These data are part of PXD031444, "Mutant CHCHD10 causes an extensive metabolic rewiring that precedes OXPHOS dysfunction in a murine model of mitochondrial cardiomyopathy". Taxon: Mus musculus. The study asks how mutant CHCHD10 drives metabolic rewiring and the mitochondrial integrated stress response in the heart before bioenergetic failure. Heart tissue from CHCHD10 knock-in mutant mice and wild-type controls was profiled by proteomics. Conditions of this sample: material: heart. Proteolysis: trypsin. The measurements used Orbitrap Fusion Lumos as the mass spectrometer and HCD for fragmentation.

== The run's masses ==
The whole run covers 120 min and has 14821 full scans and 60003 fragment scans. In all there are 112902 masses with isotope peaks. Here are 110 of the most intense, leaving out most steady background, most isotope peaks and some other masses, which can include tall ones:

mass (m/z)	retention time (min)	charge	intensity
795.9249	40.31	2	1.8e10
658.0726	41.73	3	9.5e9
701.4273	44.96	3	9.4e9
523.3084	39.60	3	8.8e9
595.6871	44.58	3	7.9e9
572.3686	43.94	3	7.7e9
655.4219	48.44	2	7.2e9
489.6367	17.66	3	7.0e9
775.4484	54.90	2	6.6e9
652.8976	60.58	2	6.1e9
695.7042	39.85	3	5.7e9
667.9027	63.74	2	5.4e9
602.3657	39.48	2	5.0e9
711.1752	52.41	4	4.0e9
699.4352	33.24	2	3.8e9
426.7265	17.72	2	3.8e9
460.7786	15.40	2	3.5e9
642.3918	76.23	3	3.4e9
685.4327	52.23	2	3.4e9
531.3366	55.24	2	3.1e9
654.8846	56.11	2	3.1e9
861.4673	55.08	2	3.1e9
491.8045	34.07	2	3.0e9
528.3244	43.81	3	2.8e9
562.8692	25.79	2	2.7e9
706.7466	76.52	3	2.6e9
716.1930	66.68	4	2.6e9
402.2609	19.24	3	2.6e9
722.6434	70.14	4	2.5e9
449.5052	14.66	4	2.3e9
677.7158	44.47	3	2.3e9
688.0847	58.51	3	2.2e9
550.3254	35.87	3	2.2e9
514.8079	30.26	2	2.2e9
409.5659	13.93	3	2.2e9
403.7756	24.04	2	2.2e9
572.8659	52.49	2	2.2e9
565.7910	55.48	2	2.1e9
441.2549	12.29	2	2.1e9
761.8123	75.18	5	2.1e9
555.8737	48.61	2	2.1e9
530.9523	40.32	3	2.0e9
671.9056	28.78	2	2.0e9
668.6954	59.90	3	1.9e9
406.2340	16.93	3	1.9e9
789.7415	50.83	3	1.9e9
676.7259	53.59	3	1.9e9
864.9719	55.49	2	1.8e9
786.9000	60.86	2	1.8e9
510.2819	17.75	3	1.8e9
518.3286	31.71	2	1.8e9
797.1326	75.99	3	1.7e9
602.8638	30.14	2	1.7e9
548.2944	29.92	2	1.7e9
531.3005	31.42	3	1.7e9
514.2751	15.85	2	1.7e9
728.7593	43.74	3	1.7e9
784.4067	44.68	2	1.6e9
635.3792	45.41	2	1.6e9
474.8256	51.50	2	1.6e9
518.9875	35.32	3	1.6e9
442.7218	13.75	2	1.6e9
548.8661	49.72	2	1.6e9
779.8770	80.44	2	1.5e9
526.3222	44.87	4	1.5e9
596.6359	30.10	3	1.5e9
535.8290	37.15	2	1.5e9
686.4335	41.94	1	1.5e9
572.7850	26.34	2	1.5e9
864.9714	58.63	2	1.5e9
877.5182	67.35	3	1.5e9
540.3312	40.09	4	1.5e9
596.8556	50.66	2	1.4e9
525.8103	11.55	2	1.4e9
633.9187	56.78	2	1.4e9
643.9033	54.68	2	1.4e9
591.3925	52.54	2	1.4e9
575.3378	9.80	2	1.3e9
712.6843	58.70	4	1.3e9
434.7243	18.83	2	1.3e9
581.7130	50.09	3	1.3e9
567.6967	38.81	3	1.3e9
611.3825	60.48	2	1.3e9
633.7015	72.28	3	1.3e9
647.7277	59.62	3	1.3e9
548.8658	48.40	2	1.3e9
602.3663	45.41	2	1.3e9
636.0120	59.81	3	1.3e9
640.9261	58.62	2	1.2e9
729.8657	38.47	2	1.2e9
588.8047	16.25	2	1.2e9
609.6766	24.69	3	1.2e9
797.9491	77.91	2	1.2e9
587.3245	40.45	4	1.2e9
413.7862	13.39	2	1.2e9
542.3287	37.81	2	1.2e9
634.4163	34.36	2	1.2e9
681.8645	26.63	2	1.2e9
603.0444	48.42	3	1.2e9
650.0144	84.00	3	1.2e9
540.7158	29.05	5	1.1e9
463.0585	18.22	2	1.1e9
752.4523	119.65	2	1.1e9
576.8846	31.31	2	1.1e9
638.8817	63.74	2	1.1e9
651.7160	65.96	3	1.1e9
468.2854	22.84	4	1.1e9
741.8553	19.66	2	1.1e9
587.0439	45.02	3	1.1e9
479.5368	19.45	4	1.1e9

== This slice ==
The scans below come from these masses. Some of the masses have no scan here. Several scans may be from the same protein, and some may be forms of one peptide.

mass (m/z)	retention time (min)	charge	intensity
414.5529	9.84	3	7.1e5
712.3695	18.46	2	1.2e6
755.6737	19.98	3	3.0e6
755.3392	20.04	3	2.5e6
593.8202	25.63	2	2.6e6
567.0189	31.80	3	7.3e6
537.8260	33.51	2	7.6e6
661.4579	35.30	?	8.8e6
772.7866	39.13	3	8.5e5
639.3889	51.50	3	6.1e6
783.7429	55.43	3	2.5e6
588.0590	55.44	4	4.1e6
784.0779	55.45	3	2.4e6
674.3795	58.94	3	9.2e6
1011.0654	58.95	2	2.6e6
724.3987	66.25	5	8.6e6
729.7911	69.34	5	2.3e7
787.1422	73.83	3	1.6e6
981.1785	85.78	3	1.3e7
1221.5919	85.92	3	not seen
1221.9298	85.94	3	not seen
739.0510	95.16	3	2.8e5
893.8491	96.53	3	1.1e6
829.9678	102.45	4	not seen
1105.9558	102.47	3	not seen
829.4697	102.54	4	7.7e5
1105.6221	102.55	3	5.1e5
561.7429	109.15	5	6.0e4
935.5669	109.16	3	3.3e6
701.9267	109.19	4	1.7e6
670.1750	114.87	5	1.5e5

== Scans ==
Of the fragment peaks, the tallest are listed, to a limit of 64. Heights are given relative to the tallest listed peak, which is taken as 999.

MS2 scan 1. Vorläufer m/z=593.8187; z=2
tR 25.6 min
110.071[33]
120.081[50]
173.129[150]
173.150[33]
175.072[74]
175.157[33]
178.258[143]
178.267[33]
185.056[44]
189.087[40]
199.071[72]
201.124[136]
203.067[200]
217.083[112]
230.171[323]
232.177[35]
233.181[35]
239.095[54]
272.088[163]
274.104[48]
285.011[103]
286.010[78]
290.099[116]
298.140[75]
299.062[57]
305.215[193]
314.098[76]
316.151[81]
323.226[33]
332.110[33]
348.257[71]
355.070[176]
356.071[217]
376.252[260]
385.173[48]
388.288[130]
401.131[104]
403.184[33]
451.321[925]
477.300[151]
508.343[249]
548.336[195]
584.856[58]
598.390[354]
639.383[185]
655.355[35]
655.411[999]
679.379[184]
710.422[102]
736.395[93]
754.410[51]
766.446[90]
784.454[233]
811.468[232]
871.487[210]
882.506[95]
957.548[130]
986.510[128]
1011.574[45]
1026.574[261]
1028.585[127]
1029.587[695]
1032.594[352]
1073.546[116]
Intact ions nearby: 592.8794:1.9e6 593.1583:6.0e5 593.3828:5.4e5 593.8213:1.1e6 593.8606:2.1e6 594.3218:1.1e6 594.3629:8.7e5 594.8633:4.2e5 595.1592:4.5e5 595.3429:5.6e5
Interpretation: ISDSEGFK[+304.2071] - 0.99
What each peak is: 655.41 = y3+, 451.32 = y1+, 598.39 = y2+, 784.45 = y4+, 871.49 = y5+, 305.22 = whole tag, 272.09 = internal-SDS-H2O, 173.13 = a2+, 201.12 = b2+, 986.51 = y6+, 1073.55 = y7+, 290.10 = internal-SDS, 766.45 = y4-H2O+, 316.15 = b3+, 314.10 = internal-DSE-H2O, 298.14 = b3-H2O+, 120.08 = imm(F), 274.10 = internal-SEG, 385.17 = b4-H2O+, 403.18 = b4+, 332.11 = internal-DSE

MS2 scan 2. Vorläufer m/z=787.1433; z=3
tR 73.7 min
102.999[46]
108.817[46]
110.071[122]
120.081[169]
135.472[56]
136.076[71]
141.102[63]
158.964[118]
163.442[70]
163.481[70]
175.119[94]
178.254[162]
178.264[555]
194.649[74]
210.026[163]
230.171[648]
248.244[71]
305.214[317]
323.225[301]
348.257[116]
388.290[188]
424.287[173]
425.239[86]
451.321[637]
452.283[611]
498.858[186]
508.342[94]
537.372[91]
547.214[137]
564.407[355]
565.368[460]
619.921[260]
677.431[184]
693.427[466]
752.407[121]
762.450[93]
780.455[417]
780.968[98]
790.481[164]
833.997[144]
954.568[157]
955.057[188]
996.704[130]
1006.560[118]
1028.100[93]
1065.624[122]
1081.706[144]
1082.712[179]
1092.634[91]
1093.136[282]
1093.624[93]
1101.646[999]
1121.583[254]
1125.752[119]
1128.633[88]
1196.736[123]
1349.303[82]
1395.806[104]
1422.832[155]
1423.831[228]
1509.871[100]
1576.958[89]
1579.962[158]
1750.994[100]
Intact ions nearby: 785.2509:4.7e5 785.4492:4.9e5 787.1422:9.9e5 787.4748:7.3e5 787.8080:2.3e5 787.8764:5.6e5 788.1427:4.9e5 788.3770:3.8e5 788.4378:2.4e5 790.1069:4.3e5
Interpretation: [+304.2071]-FIQSPEDLEK[+304.2071]LK[+304.2071] - 0.99
What each peak is: 451.32 = y1+, 452.28 = b1+, 693.43 = b3+, 565.37 = b2+, 780.46 = b4+, 564.41 = y2+, 305.21 = whole tag, 619.92 = y5++, 1121.58 = b7+, 955.06 = b11++, 498.86 = y3++, 677.43 = y6++, 424.29 = a1+, 120.08 = imm(F), 790.48 = y8++, 1579.96 = y8+, 954.57 = y11++, 834.00 = y9++, 996.70 = y3+, 1125.75 = y4+, 1006.56 = b6+, 762.45 = b4-H2O+, 537.37 = a2+

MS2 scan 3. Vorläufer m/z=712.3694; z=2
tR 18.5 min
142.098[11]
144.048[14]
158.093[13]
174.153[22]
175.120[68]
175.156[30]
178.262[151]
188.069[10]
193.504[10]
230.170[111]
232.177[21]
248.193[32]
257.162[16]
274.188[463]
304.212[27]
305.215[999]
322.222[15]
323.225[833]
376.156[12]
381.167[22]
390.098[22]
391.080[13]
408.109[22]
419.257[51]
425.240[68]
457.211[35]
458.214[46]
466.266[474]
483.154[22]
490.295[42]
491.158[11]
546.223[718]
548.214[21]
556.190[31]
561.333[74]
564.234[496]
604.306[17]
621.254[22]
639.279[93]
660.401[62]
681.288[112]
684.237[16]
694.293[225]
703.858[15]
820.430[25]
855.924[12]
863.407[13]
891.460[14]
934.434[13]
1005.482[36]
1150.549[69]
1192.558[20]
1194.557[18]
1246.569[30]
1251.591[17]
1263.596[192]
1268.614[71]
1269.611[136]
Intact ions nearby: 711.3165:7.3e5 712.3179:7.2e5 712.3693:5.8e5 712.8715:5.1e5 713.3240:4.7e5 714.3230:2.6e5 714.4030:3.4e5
Interpretation: [+304.2071]-NAAVC[+57.0215]AGSDVR - 0.99
What each peak is: 305.22 = whole tag, 274.19 = y2+, 561.33 = b3+, 1150.55 = b9+, 175.12 = y1+, 660.40 = b4+, 419.26 = b1+, 490.30 = b2+, 1005.48 = y10+, 820.43 = b5+, 604.31 = y6+, 257.16 = y2-NH3+, 703.86 = precursor-NH3++, 891.46 = b6+, 934.43 = y9+, 863.41 = y8+, 158.09 = y1-NH3+

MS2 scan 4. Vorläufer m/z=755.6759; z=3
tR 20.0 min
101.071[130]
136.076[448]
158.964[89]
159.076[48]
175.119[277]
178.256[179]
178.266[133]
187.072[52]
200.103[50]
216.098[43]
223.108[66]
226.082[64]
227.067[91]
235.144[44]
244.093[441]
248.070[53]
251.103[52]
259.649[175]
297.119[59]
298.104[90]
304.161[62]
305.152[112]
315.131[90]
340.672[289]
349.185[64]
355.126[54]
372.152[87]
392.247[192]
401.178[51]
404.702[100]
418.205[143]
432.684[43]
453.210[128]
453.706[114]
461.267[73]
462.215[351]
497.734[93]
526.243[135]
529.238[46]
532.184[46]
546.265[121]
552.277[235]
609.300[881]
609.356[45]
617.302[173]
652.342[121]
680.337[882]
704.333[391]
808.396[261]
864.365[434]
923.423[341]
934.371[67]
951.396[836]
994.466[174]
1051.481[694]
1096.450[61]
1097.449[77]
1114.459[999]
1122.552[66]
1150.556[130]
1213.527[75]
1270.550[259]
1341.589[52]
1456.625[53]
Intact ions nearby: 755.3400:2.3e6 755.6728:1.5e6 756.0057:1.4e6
Interpretation: [+304.2071]-SC[+57.0215]GAQDAGVYSC[+57.0215]SAQNER at M+1 - 0.99
What each peak is: 1114.46 = y9+, 680.34 = b4+, 609.30 = b3+, 951.40 = y8+, 1051.48 = b8+, 136.08 = imm(Y), 244.09 = internal-QD, 864.37 = y7+, 704.33 = y6+, 923.42 = b6+, 175.12 = y1+, 808.40 = b5+, 1270.55 = y11+, 552.28 = b2+, 392.25 = b1+, 994.47 = b7+, 617.30 = y5+, 418.21 = y3+, 1150.56 = b9+, 101.07 = imm(Q), 546.27 = y4+, 652.34 = a4+, 315.13 = internal-AQD, 372.15 = internal-QNE, 1097.45 = y9-H2O+ isotope, 1213.53 = y10+, 934.37 = y8-NH3+, 223.11 = internal-YS-CO, 1122.55 = a9+, 304.16 = y2+, 1096.45 = y9-H2O+, 1456.63 = y13+, 248.07 = internal-SC[+57.0215], 187.07 = internal-DA, 251.10 = internal-YS, 1341.59 = y12+, 401.18 = y3-NH3+, 200.10 = internal-AQ, 159.08 = internal-SA, 529.24 = y4-NH3+, 216.10 = internal-QD-CO, 432.68 = y7++

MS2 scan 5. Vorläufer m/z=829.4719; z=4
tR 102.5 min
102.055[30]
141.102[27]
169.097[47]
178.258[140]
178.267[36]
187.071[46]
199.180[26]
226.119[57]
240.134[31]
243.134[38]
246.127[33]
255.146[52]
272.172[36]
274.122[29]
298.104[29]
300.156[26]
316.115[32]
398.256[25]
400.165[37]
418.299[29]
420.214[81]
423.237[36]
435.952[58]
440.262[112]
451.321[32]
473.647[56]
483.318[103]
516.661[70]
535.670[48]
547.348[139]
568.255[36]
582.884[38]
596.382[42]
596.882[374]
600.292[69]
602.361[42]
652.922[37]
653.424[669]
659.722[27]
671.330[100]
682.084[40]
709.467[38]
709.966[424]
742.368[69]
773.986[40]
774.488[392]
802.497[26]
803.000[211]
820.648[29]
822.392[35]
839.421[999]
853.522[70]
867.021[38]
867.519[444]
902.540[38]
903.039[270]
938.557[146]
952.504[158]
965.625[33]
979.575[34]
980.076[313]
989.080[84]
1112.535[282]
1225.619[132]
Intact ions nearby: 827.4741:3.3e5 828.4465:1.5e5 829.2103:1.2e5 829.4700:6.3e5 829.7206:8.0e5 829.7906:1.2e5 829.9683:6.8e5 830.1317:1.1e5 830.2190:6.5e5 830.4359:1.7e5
Interpretation: [+304.2071]-LK[+304.2071]DQVLLEGEAATLLC[+57.0215]LPAAC[+57.0215]PAPR - 0.99
What each peak is: 839.42 = y8+, 653.42 = b6++, 867.52 = b10++, 709.97 = b7++, 774.49 = b8++, 596.88 = b5++, 980.08 = b13-H2O++, 1112.54 = y10+, 903.04 = b11++, 803.00 = b9++, 952.50 = y9+, 938.56 = b12++, 547.35 = b4++, 1225.62 = y11+, 440.26 = y4+, 483.32 = b3++, 671.33 = y6+, 989.08 = b13++, 420.21 = y8++, 742.37 = y7+, 600.29 = y5+, 255.15 = y2-NH3+, 169.10 = internal-PA, 187.07 = internal-EG, 243.13 = internal-LE, 400.17 = internal-PAAC[+57.0215], 423.24 = y4-NH3+, 568.26 = internal-PAAC[+57.0215]PA, 272.17 = y2+, 822.39 = y8-NH3+, 246.13 = internal-LC[+57.0215]-CO, 965.63 = b3+, 316.12 = internal-EGE, 240.13 = internal-PAA, 102.06 = imm(E), 298.10 = internal-EGE-H2O, 418.30 = b1+, 274.12 = internal-LC[+57.0215], 141.10 = internal-PA-CO, 300.16 = internal-LEG

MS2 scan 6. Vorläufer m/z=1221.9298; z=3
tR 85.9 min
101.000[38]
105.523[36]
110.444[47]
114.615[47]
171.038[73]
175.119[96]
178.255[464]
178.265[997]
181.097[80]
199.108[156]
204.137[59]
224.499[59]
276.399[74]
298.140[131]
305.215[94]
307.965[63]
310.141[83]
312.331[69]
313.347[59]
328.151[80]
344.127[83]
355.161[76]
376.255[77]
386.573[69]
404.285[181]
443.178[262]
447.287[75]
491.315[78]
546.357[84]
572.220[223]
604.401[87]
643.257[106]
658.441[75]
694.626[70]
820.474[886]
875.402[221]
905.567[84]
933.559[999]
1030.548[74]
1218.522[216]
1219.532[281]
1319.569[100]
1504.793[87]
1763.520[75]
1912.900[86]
Interpretation: [+304.2071]-VSLTDIPTEDEALGTPEAGAATPMDWQEQER at M+2 - 0.90
What each peak is: 933.56 = b6+, 820.47 = b5+, 1219.53 = y9+ isotope, 443.18 = internal-PTED, 572.22 = internal-PTEDE, 875.40 = y6+, 1218.52 = y9+, 404.29 = b1+, 298.14 = internal-PEA, 643.26 = internal-PTEDEA, 1319.57 = y10+, 175.12 = y1+, 305.22 = whole tag, 604.40 = b3+, 905.57 = a6+, 344.13 = internal-PMD, 310.14 = internal-PTE-H2O, 328.15 = internal-PTE, 491.32 = b2+, 355.16 = internal-PEAG

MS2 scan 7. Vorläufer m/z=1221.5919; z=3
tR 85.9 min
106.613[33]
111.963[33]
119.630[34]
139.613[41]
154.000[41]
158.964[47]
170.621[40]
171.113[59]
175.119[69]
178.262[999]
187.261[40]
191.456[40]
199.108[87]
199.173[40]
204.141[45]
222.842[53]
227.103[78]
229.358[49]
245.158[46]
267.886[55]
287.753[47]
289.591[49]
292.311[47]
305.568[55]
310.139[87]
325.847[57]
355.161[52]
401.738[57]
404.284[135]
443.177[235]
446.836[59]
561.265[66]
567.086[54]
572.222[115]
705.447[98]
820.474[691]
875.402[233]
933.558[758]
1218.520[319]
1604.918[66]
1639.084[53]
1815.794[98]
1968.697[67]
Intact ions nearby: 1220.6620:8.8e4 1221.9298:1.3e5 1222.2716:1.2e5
Interpretation: [+304.2071]-VSLTDIPTEDEALGTPEAGAATPMDWQEQER at M+1 - 0.90
What each peak is: 933.56 = b6+, 820.47 = b5+, 1218.52 = y9+, 443.18 = internal-PTED, 875.40 = y6+, 404.28 = b1+, 572.22 = internal-PTEDE, 1815.79 = y16+, 705.45 = b4+, 199.11 = internal-PT, 227.10 = internal-PE, 175.12 = y1+, 561.27 = y4+, 171.11 = internal-LG, 355.16 = internal-PEAG

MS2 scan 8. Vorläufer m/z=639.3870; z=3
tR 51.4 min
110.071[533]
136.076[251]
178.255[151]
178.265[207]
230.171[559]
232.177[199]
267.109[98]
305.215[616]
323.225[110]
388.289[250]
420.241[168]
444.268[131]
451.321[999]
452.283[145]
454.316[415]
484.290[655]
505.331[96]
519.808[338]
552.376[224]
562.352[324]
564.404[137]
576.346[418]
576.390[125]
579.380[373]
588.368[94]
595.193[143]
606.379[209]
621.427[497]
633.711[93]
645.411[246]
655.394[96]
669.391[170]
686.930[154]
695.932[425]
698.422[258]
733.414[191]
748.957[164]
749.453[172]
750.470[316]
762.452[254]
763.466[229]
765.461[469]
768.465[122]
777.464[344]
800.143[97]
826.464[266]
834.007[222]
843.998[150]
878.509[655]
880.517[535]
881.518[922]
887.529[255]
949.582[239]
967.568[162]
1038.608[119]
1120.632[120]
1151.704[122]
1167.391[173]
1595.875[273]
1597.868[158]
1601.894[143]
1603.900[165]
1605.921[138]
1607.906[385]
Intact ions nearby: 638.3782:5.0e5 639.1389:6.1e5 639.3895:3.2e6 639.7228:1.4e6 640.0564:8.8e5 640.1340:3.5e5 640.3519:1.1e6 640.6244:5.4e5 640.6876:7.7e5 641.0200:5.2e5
Interpretation: [+304.2071]-DK[+304.2071]DALWQK[+304.2071] - 0.99
What each peak is: 451.32 = y1+, 484.29 = b3++, 305.22 = whole tag, 765.46 = y3+, 576.35 = b5++, 579.38 = y2+, 519.81 = b4++, 562.35 = y2-NH3+, 949.58 = y5+, 733.41 = b7++, 749.45 = y7++ isotope, 669.39 = b6++, 420.24 = b1+, 748.96 = y7++, 967.57 = b3+, 1151.70 = b5+, 1038.61 = b4+, 633.71 = precursor-NH3+++

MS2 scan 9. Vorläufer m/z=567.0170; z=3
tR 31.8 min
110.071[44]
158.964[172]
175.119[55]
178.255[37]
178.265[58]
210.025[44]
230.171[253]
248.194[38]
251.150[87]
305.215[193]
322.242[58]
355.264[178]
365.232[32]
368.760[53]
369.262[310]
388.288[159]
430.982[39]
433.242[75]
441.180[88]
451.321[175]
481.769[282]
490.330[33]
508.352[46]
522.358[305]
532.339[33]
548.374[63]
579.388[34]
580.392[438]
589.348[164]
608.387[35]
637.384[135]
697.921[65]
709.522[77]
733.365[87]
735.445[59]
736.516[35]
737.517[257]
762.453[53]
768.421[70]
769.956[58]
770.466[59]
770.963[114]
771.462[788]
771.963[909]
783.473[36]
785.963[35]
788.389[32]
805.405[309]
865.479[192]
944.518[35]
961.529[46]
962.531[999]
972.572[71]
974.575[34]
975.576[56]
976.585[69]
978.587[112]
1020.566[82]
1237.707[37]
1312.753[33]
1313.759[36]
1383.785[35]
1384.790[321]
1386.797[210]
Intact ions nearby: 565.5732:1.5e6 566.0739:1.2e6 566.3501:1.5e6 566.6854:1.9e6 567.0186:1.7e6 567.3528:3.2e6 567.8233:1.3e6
Interpretation: [+304.2071]-K[+304.2071]PPMDAK[+304.2071] - 0.99
What each peak is: 962.53 = y6+, 369.26 = b1++, 522.36 = y2+, 481.77 = y6++, 737.52 = b1+, 305.22 = whole tag, 865.48 = y5+, 451.32 = y1+, 589.35 = b5++, 637.38 = y3+, 441.18 = internal-PPMD, 709.52 = a1+, 433.24 = y5++, 768.42 = y4+, 944.52 = y6-H2O+

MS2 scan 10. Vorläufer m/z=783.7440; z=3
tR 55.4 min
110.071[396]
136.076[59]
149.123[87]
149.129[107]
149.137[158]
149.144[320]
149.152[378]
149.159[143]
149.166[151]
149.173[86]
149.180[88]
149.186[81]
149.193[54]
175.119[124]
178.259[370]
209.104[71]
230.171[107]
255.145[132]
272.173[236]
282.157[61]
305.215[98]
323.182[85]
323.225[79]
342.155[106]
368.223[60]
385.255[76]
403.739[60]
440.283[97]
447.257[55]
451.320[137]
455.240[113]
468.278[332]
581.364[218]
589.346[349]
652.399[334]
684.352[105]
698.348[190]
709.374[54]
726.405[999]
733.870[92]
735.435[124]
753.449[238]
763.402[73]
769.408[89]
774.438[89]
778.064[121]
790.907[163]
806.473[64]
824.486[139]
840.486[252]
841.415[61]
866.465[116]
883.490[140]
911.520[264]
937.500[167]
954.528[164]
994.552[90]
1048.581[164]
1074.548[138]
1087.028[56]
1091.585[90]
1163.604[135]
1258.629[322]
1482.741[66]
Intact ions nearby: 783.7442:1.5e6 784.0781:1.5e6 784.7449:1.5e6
Interpretation: [+304.2071]-YLATASTMDHAR[+0.9840]HGFLPR - 0.90
What each peak is: 726.41 = y6+, 110.07 = imm(H), 589.35 = y5+, 652.40 = b3+, 468.28 = b1+, 1258.63 = b9+, 911.52 = b6+, 753.45 = b4+, 272.17 = y2+, 581.36 = b2+, 698.35 = b10++, 937.50 = y8-NH3+, 954.53 = y8+, 883.49 = y7+, 824.49 = b5+, 1074.55 = y9-NH3+, 255.15 = y2-NH3+, 175.12 = y1+, 735.44 = b4-H2O+, 778.06 = precursor-NH3+++, 866.47 = y7-NH3+, 455.24 = internal-HGFL, 342.16 = internal-HGF, 305.22 = whole tag, 440.28 = a1+, 733.87 = b11++, 994.55 = b7-H2O+, 1091.59 = y9+, 385.26 = y3+, 209.10 = internal-HA, 806.47 = b5-H2O+, 136.08 = imm(Y), 709.37 = y6-NH3+

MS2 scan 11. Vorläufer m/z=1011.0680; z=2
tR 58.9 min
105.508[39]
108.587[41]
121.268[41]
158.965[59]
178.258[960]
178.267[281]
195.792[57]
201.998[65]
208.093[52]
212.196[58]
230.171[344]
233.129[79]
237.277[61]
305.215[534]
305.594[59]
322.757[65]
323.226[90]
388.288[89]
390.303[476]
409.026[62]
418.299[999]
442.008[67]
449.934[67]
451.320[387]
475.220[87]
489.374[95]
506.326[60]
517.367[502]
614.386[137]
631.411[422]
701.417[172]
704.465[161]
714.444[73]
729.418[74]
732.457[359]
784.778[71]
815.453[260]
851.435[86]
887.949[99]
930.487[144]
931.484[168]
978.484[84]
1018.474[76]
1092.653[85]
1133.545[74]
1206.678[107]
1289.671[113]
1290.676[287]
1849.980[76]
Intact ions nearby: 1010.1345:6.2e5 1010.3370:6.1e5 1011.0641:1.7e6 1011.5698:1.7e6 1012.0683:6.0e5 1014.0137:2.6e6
Interpretation: [+304.2071]-LVNTPYVDNSYK[+304.2071] - 0.99
What each peak is: 418.30 = b1+, 305.22 = whole tag, 517.37 = b2+, 390.30 = a1+, 631.41 = b3+, 451.32 = y1+, 732.46 = b4+, 815.45 = y4+, 701.42 = y3+, 931.48 = y5+ isotope, 704.47 = a4+, 930.49 = y5+, 614.39 = y2+, 1289.67 = y8+, 1206.68 = b8+, 489.37 = a2+, 475.22 = internal-PYVD, 714.44 = b4-H2O+

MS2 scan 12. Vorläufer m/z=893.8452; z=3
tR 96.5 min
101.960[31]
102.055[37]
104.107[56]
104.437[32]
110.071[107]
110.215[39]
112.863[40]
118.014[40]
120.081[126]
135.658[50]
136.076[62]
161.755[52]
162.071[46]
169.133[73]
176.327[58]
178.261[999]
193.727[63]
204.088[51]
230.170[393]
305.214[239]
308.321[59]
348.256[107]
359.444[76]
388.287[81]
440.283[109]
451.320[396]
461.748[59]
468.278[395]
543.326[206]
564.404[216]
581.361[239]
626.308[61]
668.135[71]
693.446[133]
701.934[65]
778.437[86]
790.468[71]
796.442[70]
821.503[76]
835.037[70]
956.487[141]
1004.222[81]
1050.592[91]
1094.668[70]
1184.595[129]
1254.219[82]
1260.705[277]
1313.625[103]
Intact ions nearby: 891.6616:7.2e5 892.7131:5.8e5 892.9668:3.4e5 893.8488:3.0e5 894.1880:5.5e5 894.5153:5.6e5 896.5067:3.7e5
Interpretation: [+304.2071]-YISQC[+57.0215]IDEIK[+304.2071]QELK[+304.2071] - 0.99
What each peak is: 451.32 = y1+, 468.28 = b1+, 305.21 = whole tag, 581.36 = b2+, 564.40 = y2+, 956.49 = b5+, 693.45 = y3+, 1184.60 = b7+, 440.28 = a1+, 1313.63 = b8+, 778.44 = b4-H2O+, 821.50 = y4+, 790.47 = internal-DEIK[+304.2071], 136.08 = imm(Y), 102.06 = imm(E)

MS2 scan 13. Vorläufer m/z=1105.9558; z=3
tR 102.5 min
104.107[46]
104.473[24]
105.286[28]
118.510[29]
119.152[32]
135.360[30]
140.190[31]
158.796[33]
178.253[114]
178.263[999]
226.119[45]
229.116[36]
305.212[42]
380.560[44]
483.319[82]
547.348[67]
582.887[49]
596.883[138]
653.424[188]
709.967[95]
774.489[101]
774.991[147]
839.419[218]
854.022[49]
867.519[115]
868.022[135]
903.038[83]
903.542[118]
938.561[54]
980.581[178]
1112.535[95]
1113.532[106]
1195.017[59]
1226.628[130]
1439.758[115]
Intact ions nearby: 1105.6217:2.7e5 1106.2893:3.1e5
Interpretation: [+304.2071]-LK[+304.2071]DQVLLEGEAATLLC[+57.0215]LPAAC[+57.0215]PAPR at M+1 - 0.90
What each peak is: 839.42 = y8+, 653.42 = b6++, 774.99 = b8++ isotope, 596.88 = b5++, 868.02 = b10++ isotope, 903.54 = b11++ isotope, 867.52 = b10++, 1439.76 = y13+, 1113.53 = y10+ isotope, 774.49 = b8++, 709.97 = b7++, 1112.54 = y10+, 903.04 = b11++, 483.32 = b3++, 547.35 = b4++, 938.56 = b12++, 305.21 = whole tag

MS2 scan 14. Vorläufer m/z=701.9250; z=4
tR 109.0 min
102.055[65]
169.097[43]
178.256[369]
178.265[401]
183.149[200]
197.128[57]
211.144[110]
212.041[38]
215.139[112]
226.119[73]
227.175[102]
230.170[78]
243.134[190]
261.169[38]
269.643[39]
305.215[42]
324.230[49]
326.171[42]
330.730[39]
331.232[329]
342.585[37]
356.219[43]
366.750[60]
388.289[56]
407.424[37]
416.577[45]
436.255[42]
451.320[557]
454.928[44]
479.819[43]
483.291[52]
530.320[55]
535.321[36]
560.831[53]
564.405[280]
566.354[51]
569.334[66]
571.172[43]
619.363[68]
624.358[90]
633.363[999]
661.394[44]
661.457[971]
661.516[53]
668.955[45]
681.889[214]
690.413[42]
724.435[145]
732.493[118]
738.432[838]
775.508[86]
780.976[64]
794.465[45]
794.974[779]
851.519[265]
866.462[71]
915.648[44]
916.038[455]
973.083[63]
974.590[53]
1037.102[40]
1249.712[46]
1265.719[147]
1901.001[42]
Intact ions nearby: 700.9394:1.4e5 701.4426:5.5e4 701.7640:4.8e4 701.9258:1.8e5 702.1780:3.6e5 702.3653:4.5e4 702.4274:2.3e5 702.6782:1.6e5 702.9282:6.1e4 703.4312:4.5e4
Interpretation: [+304.2071]-SREIFLSQPILLELEAPLK[+304.2071] - 0.99
What each peak is: 633.36 = b8++, 661.46 = y3+, 738.43 = b10++, 794.97 = b11++, 451.32 = y1+, 916.04 = b13++, 331.23 = y3++, 564.41 = y2+, 851.52 = b12++, 681.89 = b9++, 183.15 = internal-PI-CO, 243.13 = internal-EI, 1265.72 = b8+, 732.49 = y4+, 215.14 = internal-EI-CO, 211.14 = internal-PI, 227.18 = internal-IL, 624.36 = b8-H2O++, 226.12 = internal-QP, 569.33 = b7++, 102.06 = imm(E), 366.75 = y4++, 566.35 = internal-PILLE, 324.23 = internal-PIL, 169.10 = internal-AP, 356.22 = internal-LLE, 305.22 = whole tag, 1037.10 = b15++

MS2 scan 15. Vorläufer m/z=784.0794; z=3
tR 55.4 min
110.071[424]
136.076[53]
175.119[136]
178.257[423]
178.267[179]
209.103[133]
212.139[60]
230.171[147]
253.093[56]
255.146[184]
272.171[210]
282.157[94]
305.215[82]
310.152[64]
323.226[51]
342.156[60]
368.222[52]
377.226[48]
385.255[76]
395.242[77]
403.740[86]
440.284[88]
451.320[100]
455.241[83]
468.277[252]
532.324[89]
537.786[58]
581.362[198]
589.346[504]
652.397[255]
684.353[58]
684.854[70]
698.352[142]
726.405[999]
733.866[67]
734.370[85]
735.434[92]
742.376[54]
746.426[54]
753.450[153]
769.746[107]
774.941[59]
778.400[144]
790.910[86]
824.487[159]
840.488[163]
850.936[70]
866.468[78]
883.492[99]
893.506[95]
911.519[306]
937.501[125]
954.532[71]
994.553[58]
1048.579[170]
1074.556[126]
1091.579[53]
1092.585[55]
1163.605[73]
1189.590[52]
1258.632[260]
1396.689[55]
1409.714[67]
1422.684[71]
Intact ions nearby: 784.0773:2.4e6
Interpretation: [+304.2071]-YLATASTMDHARHGFLPR at M+2 - 0.90
What each peak is: 726.41 = y6+, 589.35 = y5+, 110.07 = imm(H), 911.52 = b6+, 1258.63 = b9+, 652.40 = b3+, 468.28 = b1+, 272.17 = y2+, 581.36 = b2+, 255.15 = y2-NH3+, 824.49 = b5+, 753.45 = b4+, 698.35 = b10++, 175.12 = y1+, 209.10 = internal-HA, 893.51 = b6-H2O+, 735.43 = b4-H2O+, 532.32 = y4+, 440.28 = a1+, 734.37 = b11++ isotope, 455.24 = internal-HGFL, 305.22 = whole tag, 385.26 = y3+, 733.87 = b11++, 342.16 = internal-HGF, 994.55 = b7-H2O+, 253.09 = internal-DH, 136.08 = imm(Y)

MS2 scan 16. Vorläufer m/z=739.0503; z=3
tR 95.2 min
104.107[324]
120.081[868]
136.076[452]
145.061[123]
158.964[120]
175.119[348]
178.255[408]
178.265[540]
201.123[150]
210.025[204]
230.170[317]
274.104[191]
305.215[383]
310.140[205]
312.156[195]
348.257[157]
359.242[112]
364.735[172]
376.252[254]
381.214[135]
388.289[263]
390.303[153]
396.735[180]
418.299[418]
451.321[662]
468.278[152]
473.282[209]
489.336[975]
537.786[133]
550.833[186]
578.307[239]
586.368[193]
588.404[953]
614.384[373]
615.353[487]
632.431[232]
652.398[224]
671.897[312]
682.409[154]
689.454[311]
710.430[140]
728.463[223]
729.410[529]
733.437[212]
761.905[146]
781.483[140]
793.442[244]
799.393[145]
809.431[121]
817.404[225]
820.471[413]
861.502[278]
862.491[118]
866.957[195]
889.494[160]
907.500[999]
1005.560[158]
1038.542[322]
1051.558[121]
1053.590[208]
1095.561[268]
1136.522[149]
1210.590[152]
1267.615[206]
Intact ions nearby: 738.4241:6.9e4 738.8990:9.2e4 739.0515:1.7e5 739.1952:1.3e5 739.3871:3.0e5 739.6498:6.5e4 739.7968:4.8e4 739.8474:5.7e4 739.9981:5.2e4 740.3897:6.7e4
Interpretation: [+304.2071]-IAVTGDSGN[+0.9840]GMSSFINALR - 0.90
What each peak is: 907.50 = y8+, 489.34 = b2+, 588.40 = b3+, 120.08 = imm(F), 418.30 = b1+, 820.47 = y7+, 305.22 = whole tag, 175.12 = y1+, 1038.54 = y9+, 689.45 = b4+, 861.50 = b6+, 1095.56 = y10+, 728.46 = b5-H2O+, 733.44 = y6+, 473.28 = y4+, 1267.62 = y12+, 586.37 = y5+, 274.10 = internal-TGD, 889.49 = y8-H2O+, 1005.56 = b8+, 390.30 = a1+, 1210.59 = y11+, 201.12 = internal-VT, 145.06 = internal-SG, 359.24 = y3+

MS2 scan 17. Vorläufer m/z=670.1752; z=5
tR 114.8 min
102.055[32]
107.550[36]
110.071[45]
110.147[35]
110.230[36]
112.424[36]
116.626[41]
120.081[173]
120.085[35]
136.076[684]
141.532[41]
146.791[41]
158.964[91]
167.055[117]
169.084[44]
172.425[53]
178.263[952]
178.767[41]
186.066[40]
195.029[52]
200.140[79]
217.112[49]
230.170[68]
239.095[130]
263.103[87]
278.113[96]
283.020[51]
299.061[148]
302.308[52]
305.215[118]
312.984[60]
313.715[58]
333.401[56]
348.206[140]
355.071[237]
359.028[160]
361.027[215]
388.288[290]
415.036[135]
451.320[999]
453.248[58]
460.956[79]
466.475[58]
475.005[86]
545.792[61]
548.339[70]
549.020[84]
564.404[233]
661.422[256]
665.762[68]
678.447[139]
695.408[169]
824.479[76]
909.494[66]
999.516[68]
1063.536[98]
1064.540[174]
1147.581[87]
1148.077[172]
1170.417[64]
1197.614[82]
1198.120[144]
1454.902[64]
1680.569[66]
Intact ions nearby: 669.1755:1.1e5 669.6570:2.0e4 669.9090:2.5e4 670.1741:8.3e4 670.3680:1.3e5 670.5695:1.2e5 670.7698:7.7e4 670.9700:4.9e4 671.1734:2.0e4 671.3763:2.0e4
Interpretation: none found

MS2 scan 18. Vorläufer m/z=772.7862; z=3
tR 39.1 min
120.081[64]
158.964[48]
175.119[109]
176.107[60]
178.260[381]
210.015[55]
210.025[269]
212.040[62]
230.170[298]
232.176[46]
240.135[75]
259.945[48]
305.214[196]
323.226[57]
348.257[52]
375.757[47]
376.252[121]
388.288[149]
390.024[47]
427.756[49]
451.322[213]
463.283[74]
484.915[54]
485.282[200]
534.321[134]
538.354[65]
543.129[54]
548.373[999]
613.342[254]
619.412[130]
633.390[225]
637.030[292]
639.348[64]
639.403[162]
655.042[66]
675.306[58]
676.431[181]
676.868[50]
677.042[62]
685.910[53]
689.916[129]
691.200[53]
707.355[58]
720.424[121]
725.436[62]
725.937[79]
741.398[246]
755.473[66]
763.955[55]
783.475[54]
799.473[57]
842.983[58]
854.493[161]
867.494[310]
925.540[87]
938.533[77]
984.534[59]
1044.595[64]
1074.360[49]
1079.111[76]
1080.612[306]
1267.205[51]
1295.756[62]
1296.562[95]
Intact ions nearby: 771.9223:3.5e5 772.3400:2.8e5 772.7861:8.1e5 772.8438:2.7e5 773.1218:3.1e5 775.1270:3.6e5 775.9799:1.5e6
Interpretation: [+304.2071]-ASAVSPEK[+304.2071]APMTSK[+304.2071] - 0.99
What each peak is: 867.49 = y5+, 633.39 = b4+, 451.32 = y1+, 305.21 = whole tag, 639.40 = y3+, 534.32 = b3+, 689.92 = b8++, 376.25 = b1+, 720.42 = b5+, 725.94 = b9++ isotope, 938.53 = y6+, 463.28 = b2+, 538.35 = y2+, 725.44 = b9++, 799.47 = b6-H2O+, 348.26 = a1+

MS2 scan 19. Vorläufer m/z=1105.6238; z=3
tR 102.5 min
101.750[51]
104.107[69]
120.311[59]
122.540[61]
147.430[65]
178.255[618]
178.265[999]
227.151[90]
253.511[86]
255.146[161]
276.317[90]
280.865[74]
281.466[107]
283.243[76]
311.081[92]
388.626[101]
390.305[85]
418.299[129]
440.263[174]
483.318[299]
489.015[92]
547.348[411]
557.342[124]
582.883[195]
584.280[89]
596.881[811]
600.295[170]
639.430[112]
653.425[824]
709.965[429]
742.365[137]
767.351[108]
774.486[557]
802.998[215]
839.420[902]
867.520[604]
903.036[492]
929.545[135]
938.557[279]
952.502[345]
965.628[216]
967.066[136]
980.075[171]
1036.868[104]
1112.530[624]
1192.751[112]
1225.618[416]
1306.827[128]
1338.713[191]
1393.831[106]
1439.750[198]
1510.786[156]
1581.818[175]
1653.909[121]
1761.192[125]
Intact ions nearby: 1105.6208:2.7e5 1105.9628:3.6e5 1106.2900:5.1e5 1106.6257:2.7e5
Same neutral mass as scan 5, at another charge and at about the same time. The peaks in common include scan 5's b12++, y4+, y5+, y7+, y8+, y9+, y10+ and y11+.
Interpretation: [+304.2071]-LK[+304.2071]DQVLLEGEAATLLC[+57.0215]LPAAC[+57.0215]PAPR - 0.99
What each peak is: 839.42 = y8+, 653.43 = b6++, 596.88 = b5++, 1112.53 = y10+, 867.52 = b10++, 774.49 = b8++, 903.04 = b11++, 709.97 = b7++, 1225.62 = y11+, 547.35 = b4++, 952.50 = y9+, 483.32 = b3++, 938.56 = b12++, 965.63 = b3+, 803.00 = b9++, 1439.75 = y13+, 1338.71 = y12+, 1581.82 = y15+, 440.26 = y4+, 980.08 = b13-H2O++, 600.30 = y5+, 255.15 = y2-NH3+, 1510.79 = y14+, 742.37 = y7+, 929.55 = b12-H2O++, 418.30 = b1+, 1192.75 = b5+, 390.31 = a1+

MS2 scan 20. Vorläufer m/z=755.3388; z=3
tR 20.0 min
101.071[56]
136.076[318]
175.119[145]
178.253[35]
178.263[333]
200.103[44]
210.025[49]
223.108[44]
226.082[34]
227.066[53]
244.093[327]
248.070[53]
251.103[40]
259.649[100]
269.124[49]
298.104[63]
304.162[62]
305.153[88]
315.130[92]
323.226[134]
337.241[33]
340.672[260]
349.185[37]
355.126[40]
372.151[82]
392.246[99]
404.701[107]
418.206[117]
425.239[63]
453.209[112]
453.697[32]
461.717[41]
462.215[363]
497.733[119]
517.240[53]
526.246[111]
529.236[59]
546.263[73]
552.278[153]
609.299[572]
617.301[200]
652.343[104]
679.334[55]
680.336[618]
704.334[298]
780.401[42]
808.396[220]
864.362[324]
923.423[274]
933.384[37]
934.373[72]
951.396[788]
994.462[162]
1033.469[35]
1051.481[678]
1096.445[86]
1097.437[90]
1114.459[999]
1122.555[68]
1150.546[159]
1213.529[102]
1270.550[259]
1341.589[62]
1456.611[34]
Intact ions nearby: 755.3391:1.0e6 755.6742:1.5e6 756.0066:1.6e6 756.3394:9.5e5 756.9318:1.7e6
Interpretation: [+304.2071]-SC[+57.0215]GAQDAGVYSC[+57.0215]SAQNER - 0.99
What each peak is: 1114.46 = y9+, 951.40 = y8+, 1051.48 = b8+, 680.34 = b4+, 609.30 = b3+, 244.09 = internal-QD, 864.36 = y7+, 136.08 = imm(Y), 704.33 = y6+, 923.42 = b6+, 1270.55 = y11+, 808.40 = b5+, 617.30 = y5+, 994.46 = b7+, 1150.55 = b9+, 552.28 = b2+, 175.12 = y1+, 418.21 = y3+, 652.34 = a4+, 1213.53 = y10+, 392.25 = b1+, 315.13 = internal-AQD, 1097.44 = y9-NH3+, 1096.45 = y9-H2O+, 372.15 = internal-QNE, 546.26 = y4+, 934.37 = y8-NH3+, 1122.56 = a9+, 1341.59 = y12+, 304.16 = y2+, 529.24 = y4-NH3+, 101.07 = imm(Q), 248.07 = internal-SC[+57.0215], 200.10 = internal-AQ, 223.11 = internal-YS-CO, 780.40 = a5+, 251.10 = internal-YS, 933.38 = y8-H2O+, 1033.47 = b8-H2O+, 1456.61 = y13+

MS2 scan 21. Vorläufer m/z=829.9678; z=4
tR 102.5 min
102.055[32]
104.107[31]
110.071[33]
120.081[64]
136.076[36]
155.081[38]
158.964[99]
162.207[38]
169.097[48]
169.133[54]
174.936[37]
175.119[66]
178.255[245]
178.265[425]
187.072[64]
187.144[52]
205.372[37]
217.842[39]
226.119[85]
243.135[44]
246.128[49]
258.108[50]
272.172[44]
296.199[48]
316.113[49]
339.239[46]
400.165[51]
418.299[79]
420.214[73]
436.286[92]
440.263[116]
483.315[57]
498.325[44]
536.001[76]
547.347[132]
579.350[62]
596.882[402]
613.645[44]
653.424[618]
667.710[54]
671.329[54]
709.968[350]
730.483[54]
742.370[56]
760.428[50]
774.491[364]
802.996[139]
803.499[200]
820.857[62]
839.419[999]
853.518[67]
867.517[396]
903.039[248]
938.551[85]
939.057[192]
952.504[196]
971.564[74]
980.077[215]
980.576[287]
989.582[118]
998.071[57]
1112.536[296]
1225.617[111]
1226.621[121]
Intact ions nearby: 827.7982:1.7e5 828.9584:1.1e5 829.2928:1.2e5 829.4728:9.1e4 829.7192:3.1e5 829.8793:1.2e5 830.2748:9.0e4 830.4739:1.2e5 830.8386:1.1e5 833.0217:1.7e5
Interpretation: [+304.2071]-LK[+304.2071]DQVLLEGEAATLLC[+57.0215]LPAAC[+57.0215]PAPR at M+2 - 0.99
What each peak is: 839.42 = y8+, 653.42 = b6++, 596.88 = b5++, 867.52 = b10++, 774.49 = b8++, 709.97 = b7++, 1112.54 = y10+, 980.58 = b13-NH3++, 903.04 = b11++, 980.08 = b13-H2O++, 803.50 = b9++ isotope, 952.50 = y9+, 939.06 = b12++ isotope, 803.00 = b9++, 547.35 = b4++, 1226.62 = y11+ isotope, 440.26 = y4+, 1225.62 = y11+, 938.55 = b12++, 418.30 = b1+, 420.21 = y8++, 175.12 = y1+, 187.07 = internal-EG, 483.32 = b3++, 742.37 = y7+, 671.33 = y6+, 400.17 = internal-PAAC[+57.0215], 258.11 = internal-GEA, 316.11 = internal-EGE, 169.10 = internal-PA, 272.17 = y2+, 243.14 = internal-LE, 102.06 = imm(E)

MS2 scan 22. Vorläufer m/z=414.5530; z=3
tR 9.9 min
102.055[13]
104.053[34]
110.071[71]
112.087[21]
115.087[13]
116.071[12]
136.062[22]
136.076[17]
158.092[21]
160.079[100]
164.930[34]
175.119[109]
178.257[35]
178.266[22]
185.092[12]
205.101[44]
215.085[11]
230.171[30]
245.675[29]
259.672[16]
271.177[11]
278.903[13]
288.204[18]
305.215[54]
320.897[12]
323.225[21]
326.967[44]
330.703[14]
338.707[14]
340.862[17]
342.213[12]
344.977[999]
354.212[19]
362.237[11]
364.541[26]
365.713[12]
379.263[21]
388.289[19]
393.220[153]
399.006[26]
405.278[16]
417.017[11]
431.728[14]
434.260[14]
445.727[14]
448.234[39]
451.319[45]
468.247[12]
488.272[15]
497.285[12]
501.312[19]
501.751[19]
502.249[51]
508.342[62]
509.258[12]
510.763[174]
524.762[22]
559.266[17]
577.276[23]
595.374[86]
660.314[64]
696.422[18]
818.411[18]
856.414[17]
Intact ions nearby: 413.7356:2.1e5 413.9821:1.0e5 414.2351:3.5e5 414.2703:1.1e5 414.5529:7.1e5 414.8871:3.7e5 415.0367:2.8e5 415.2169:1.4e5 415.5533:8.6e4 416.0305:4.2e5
Interpretation: [+304.2071]-GRM[+15.9949]EC[+57.0215]IR - 0.90
What each peak is: 393.22 = precursor-CH4SO+++, 175.12 = y1+, 660.31 = y5-CH4SO+, 305.22 = whole tag, 448.23 = y3+, 104.05 = imm(M), 577.28 = y4+, 112.09 = imm(R-NH3), 158.09 = y1-NH3+, 501.31 = b2-NH3+, 288.20 = y2+, 559.27 = y4-H2O+, 259.67 = b2++, 102.06 = imm(E), 362.24 = b1+, 271.18 = y2-NH3+

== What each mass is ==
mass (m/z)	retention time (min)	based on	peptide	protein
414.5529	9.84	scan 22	[+304.2071]-GRM[+15.9949]EC[+57.0215]IR	Gsta1 (or a close relative)
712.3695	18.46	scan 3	[+304.2071]-NAAVC[+57.0215]AGSDVR	Speg
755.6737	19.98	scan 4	[+304.2071]-SC[+57.0215]GAQDAGVYSC[+57.0215]SAQNER at M+1	Speg
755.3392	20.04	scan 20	[+304.2071]-SC[+57.0215]GAQDAGVYSC[+57.0215]SAQNER	Speg
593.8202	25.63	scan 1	ISDSEGFK[+304.2071]	Sfpq
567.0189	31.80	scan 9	[+304.2071]-K[+304.2071]PPMDAK[+304.2071]	Gsta1
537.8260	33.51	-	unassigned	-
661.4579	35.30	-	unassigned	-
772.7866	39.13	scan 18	[+304.2071]-ASAVSPEK[+304.2071]APMTSK[+304.2071]	Tcof1
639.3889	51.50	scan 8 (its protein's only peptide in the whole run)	[+304.2071]-DK[+304.2071]DALWQK[+304.2071]	Fyco1 (rests on one peptide)
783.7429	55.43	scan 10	[+304.2071]-YLATASTMDHAR[+0.9840]HGFLPR	Mbp
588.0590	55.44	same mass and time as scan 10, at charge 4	[+304.2071]-YLATASTMDHAR[+0.9840]HGFLPR	Mbp
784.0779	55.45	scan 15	[+304.2071]-YLATASTMDHARHGFLPR at M+2	Mbp
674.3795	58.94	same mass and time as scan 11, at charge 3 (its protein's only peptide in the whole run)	[+304.2071]-LVNTPYVDNSYK[+304.2071]	Lactb (rests on one peptide)
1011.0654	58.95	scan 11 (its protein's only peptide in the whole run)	[+304.2071]-LVNTPYVDNSYK[+304.2071]	Lactb (rests on one peptide)
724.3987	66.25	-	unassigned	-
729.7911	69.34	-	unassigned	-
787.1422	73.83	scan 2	[+304.2071]-FIQSPEDLEK[+304.2071]LK[+304.2071]	Gsta1 (or a close relative)
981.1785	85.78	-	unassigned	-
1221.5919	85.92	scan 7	[+304.2071]-VSLTDIPTEDEALGTPEAGAATPMDWQEQER at M+1	Speg
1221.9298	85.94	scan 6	[+304.2071]-VSLTDIPTEDEALGTPEAGAATPMDWQEQER at M+2	Speg
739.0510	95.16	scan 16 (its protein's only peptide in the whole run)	[+304.2071]-IAVTGDSGN[+0.9840]GMSSFINALR	Igtp (or a close relative) (rests on one peptide)
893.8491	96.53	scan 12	[+304.2071]-YISQC[+57.0215]IDEIK[+304.2071]QELK[+304.2071]	Ap3d1
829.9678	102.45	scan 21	[+304.2071]-LK[+304.2071]DQVLLEGEAATLLC[+57.0215]LPAAC[+57.0215]PAPR at M+2	Speg
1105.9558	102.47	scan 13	[+304.2071]-LK[+304.2071]DQVLLEGEAATLLC[+57.0215]LPAAC[+57.0215]PAPR at M+1	Speg
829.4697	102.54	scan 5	[+304.2071]-LK[+304.2071]DQVLLEGEAATLLC[+57.0215]LPAAC[+57.0215]PAPR	Speg
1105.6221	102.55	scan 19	[+304.2071]-LK[+304.2071]DQVLLEGEAATLLC[+57.0215]LPAAC[+57.0215]PAPR	Speg
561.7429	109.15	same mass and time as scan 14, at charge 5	[+304.2071]-SREIFLSQPILLELEAPLK[+304.2071]	Ppp1ca (or a close relative)
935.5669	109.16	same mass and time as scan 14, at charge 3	[+304.2071]-SREIFLSQPILLELEAPLK[+304.2071]	Ppp1ca (or a close relative)
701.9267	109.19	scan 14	[+304.2071]-SREIFLSQPILLELEAPLK[+304.2071]	Ppp1ca (or a close relative)
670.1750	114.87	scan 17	unassigned	-

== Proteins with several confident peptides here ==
- Scans 2, 9 and 22: 3 peptides of Glutathione S-transferase A1 (Gsta1, P13745). These scans cover residues 14-20, 34-45 and 205-211 of its 223 residues. 2 of the peptides could also come from a close relative.
- Scans 3, 4, 5, 6, 7, 13, 19, 20 and 21: 4 peptides of Striated muscle-specific serine/threonine-protein kinase (Speg, Q62407). These scans cover residues 53-63, 99-116, 1953-1983 and 2593-2617 of its 3262 residues.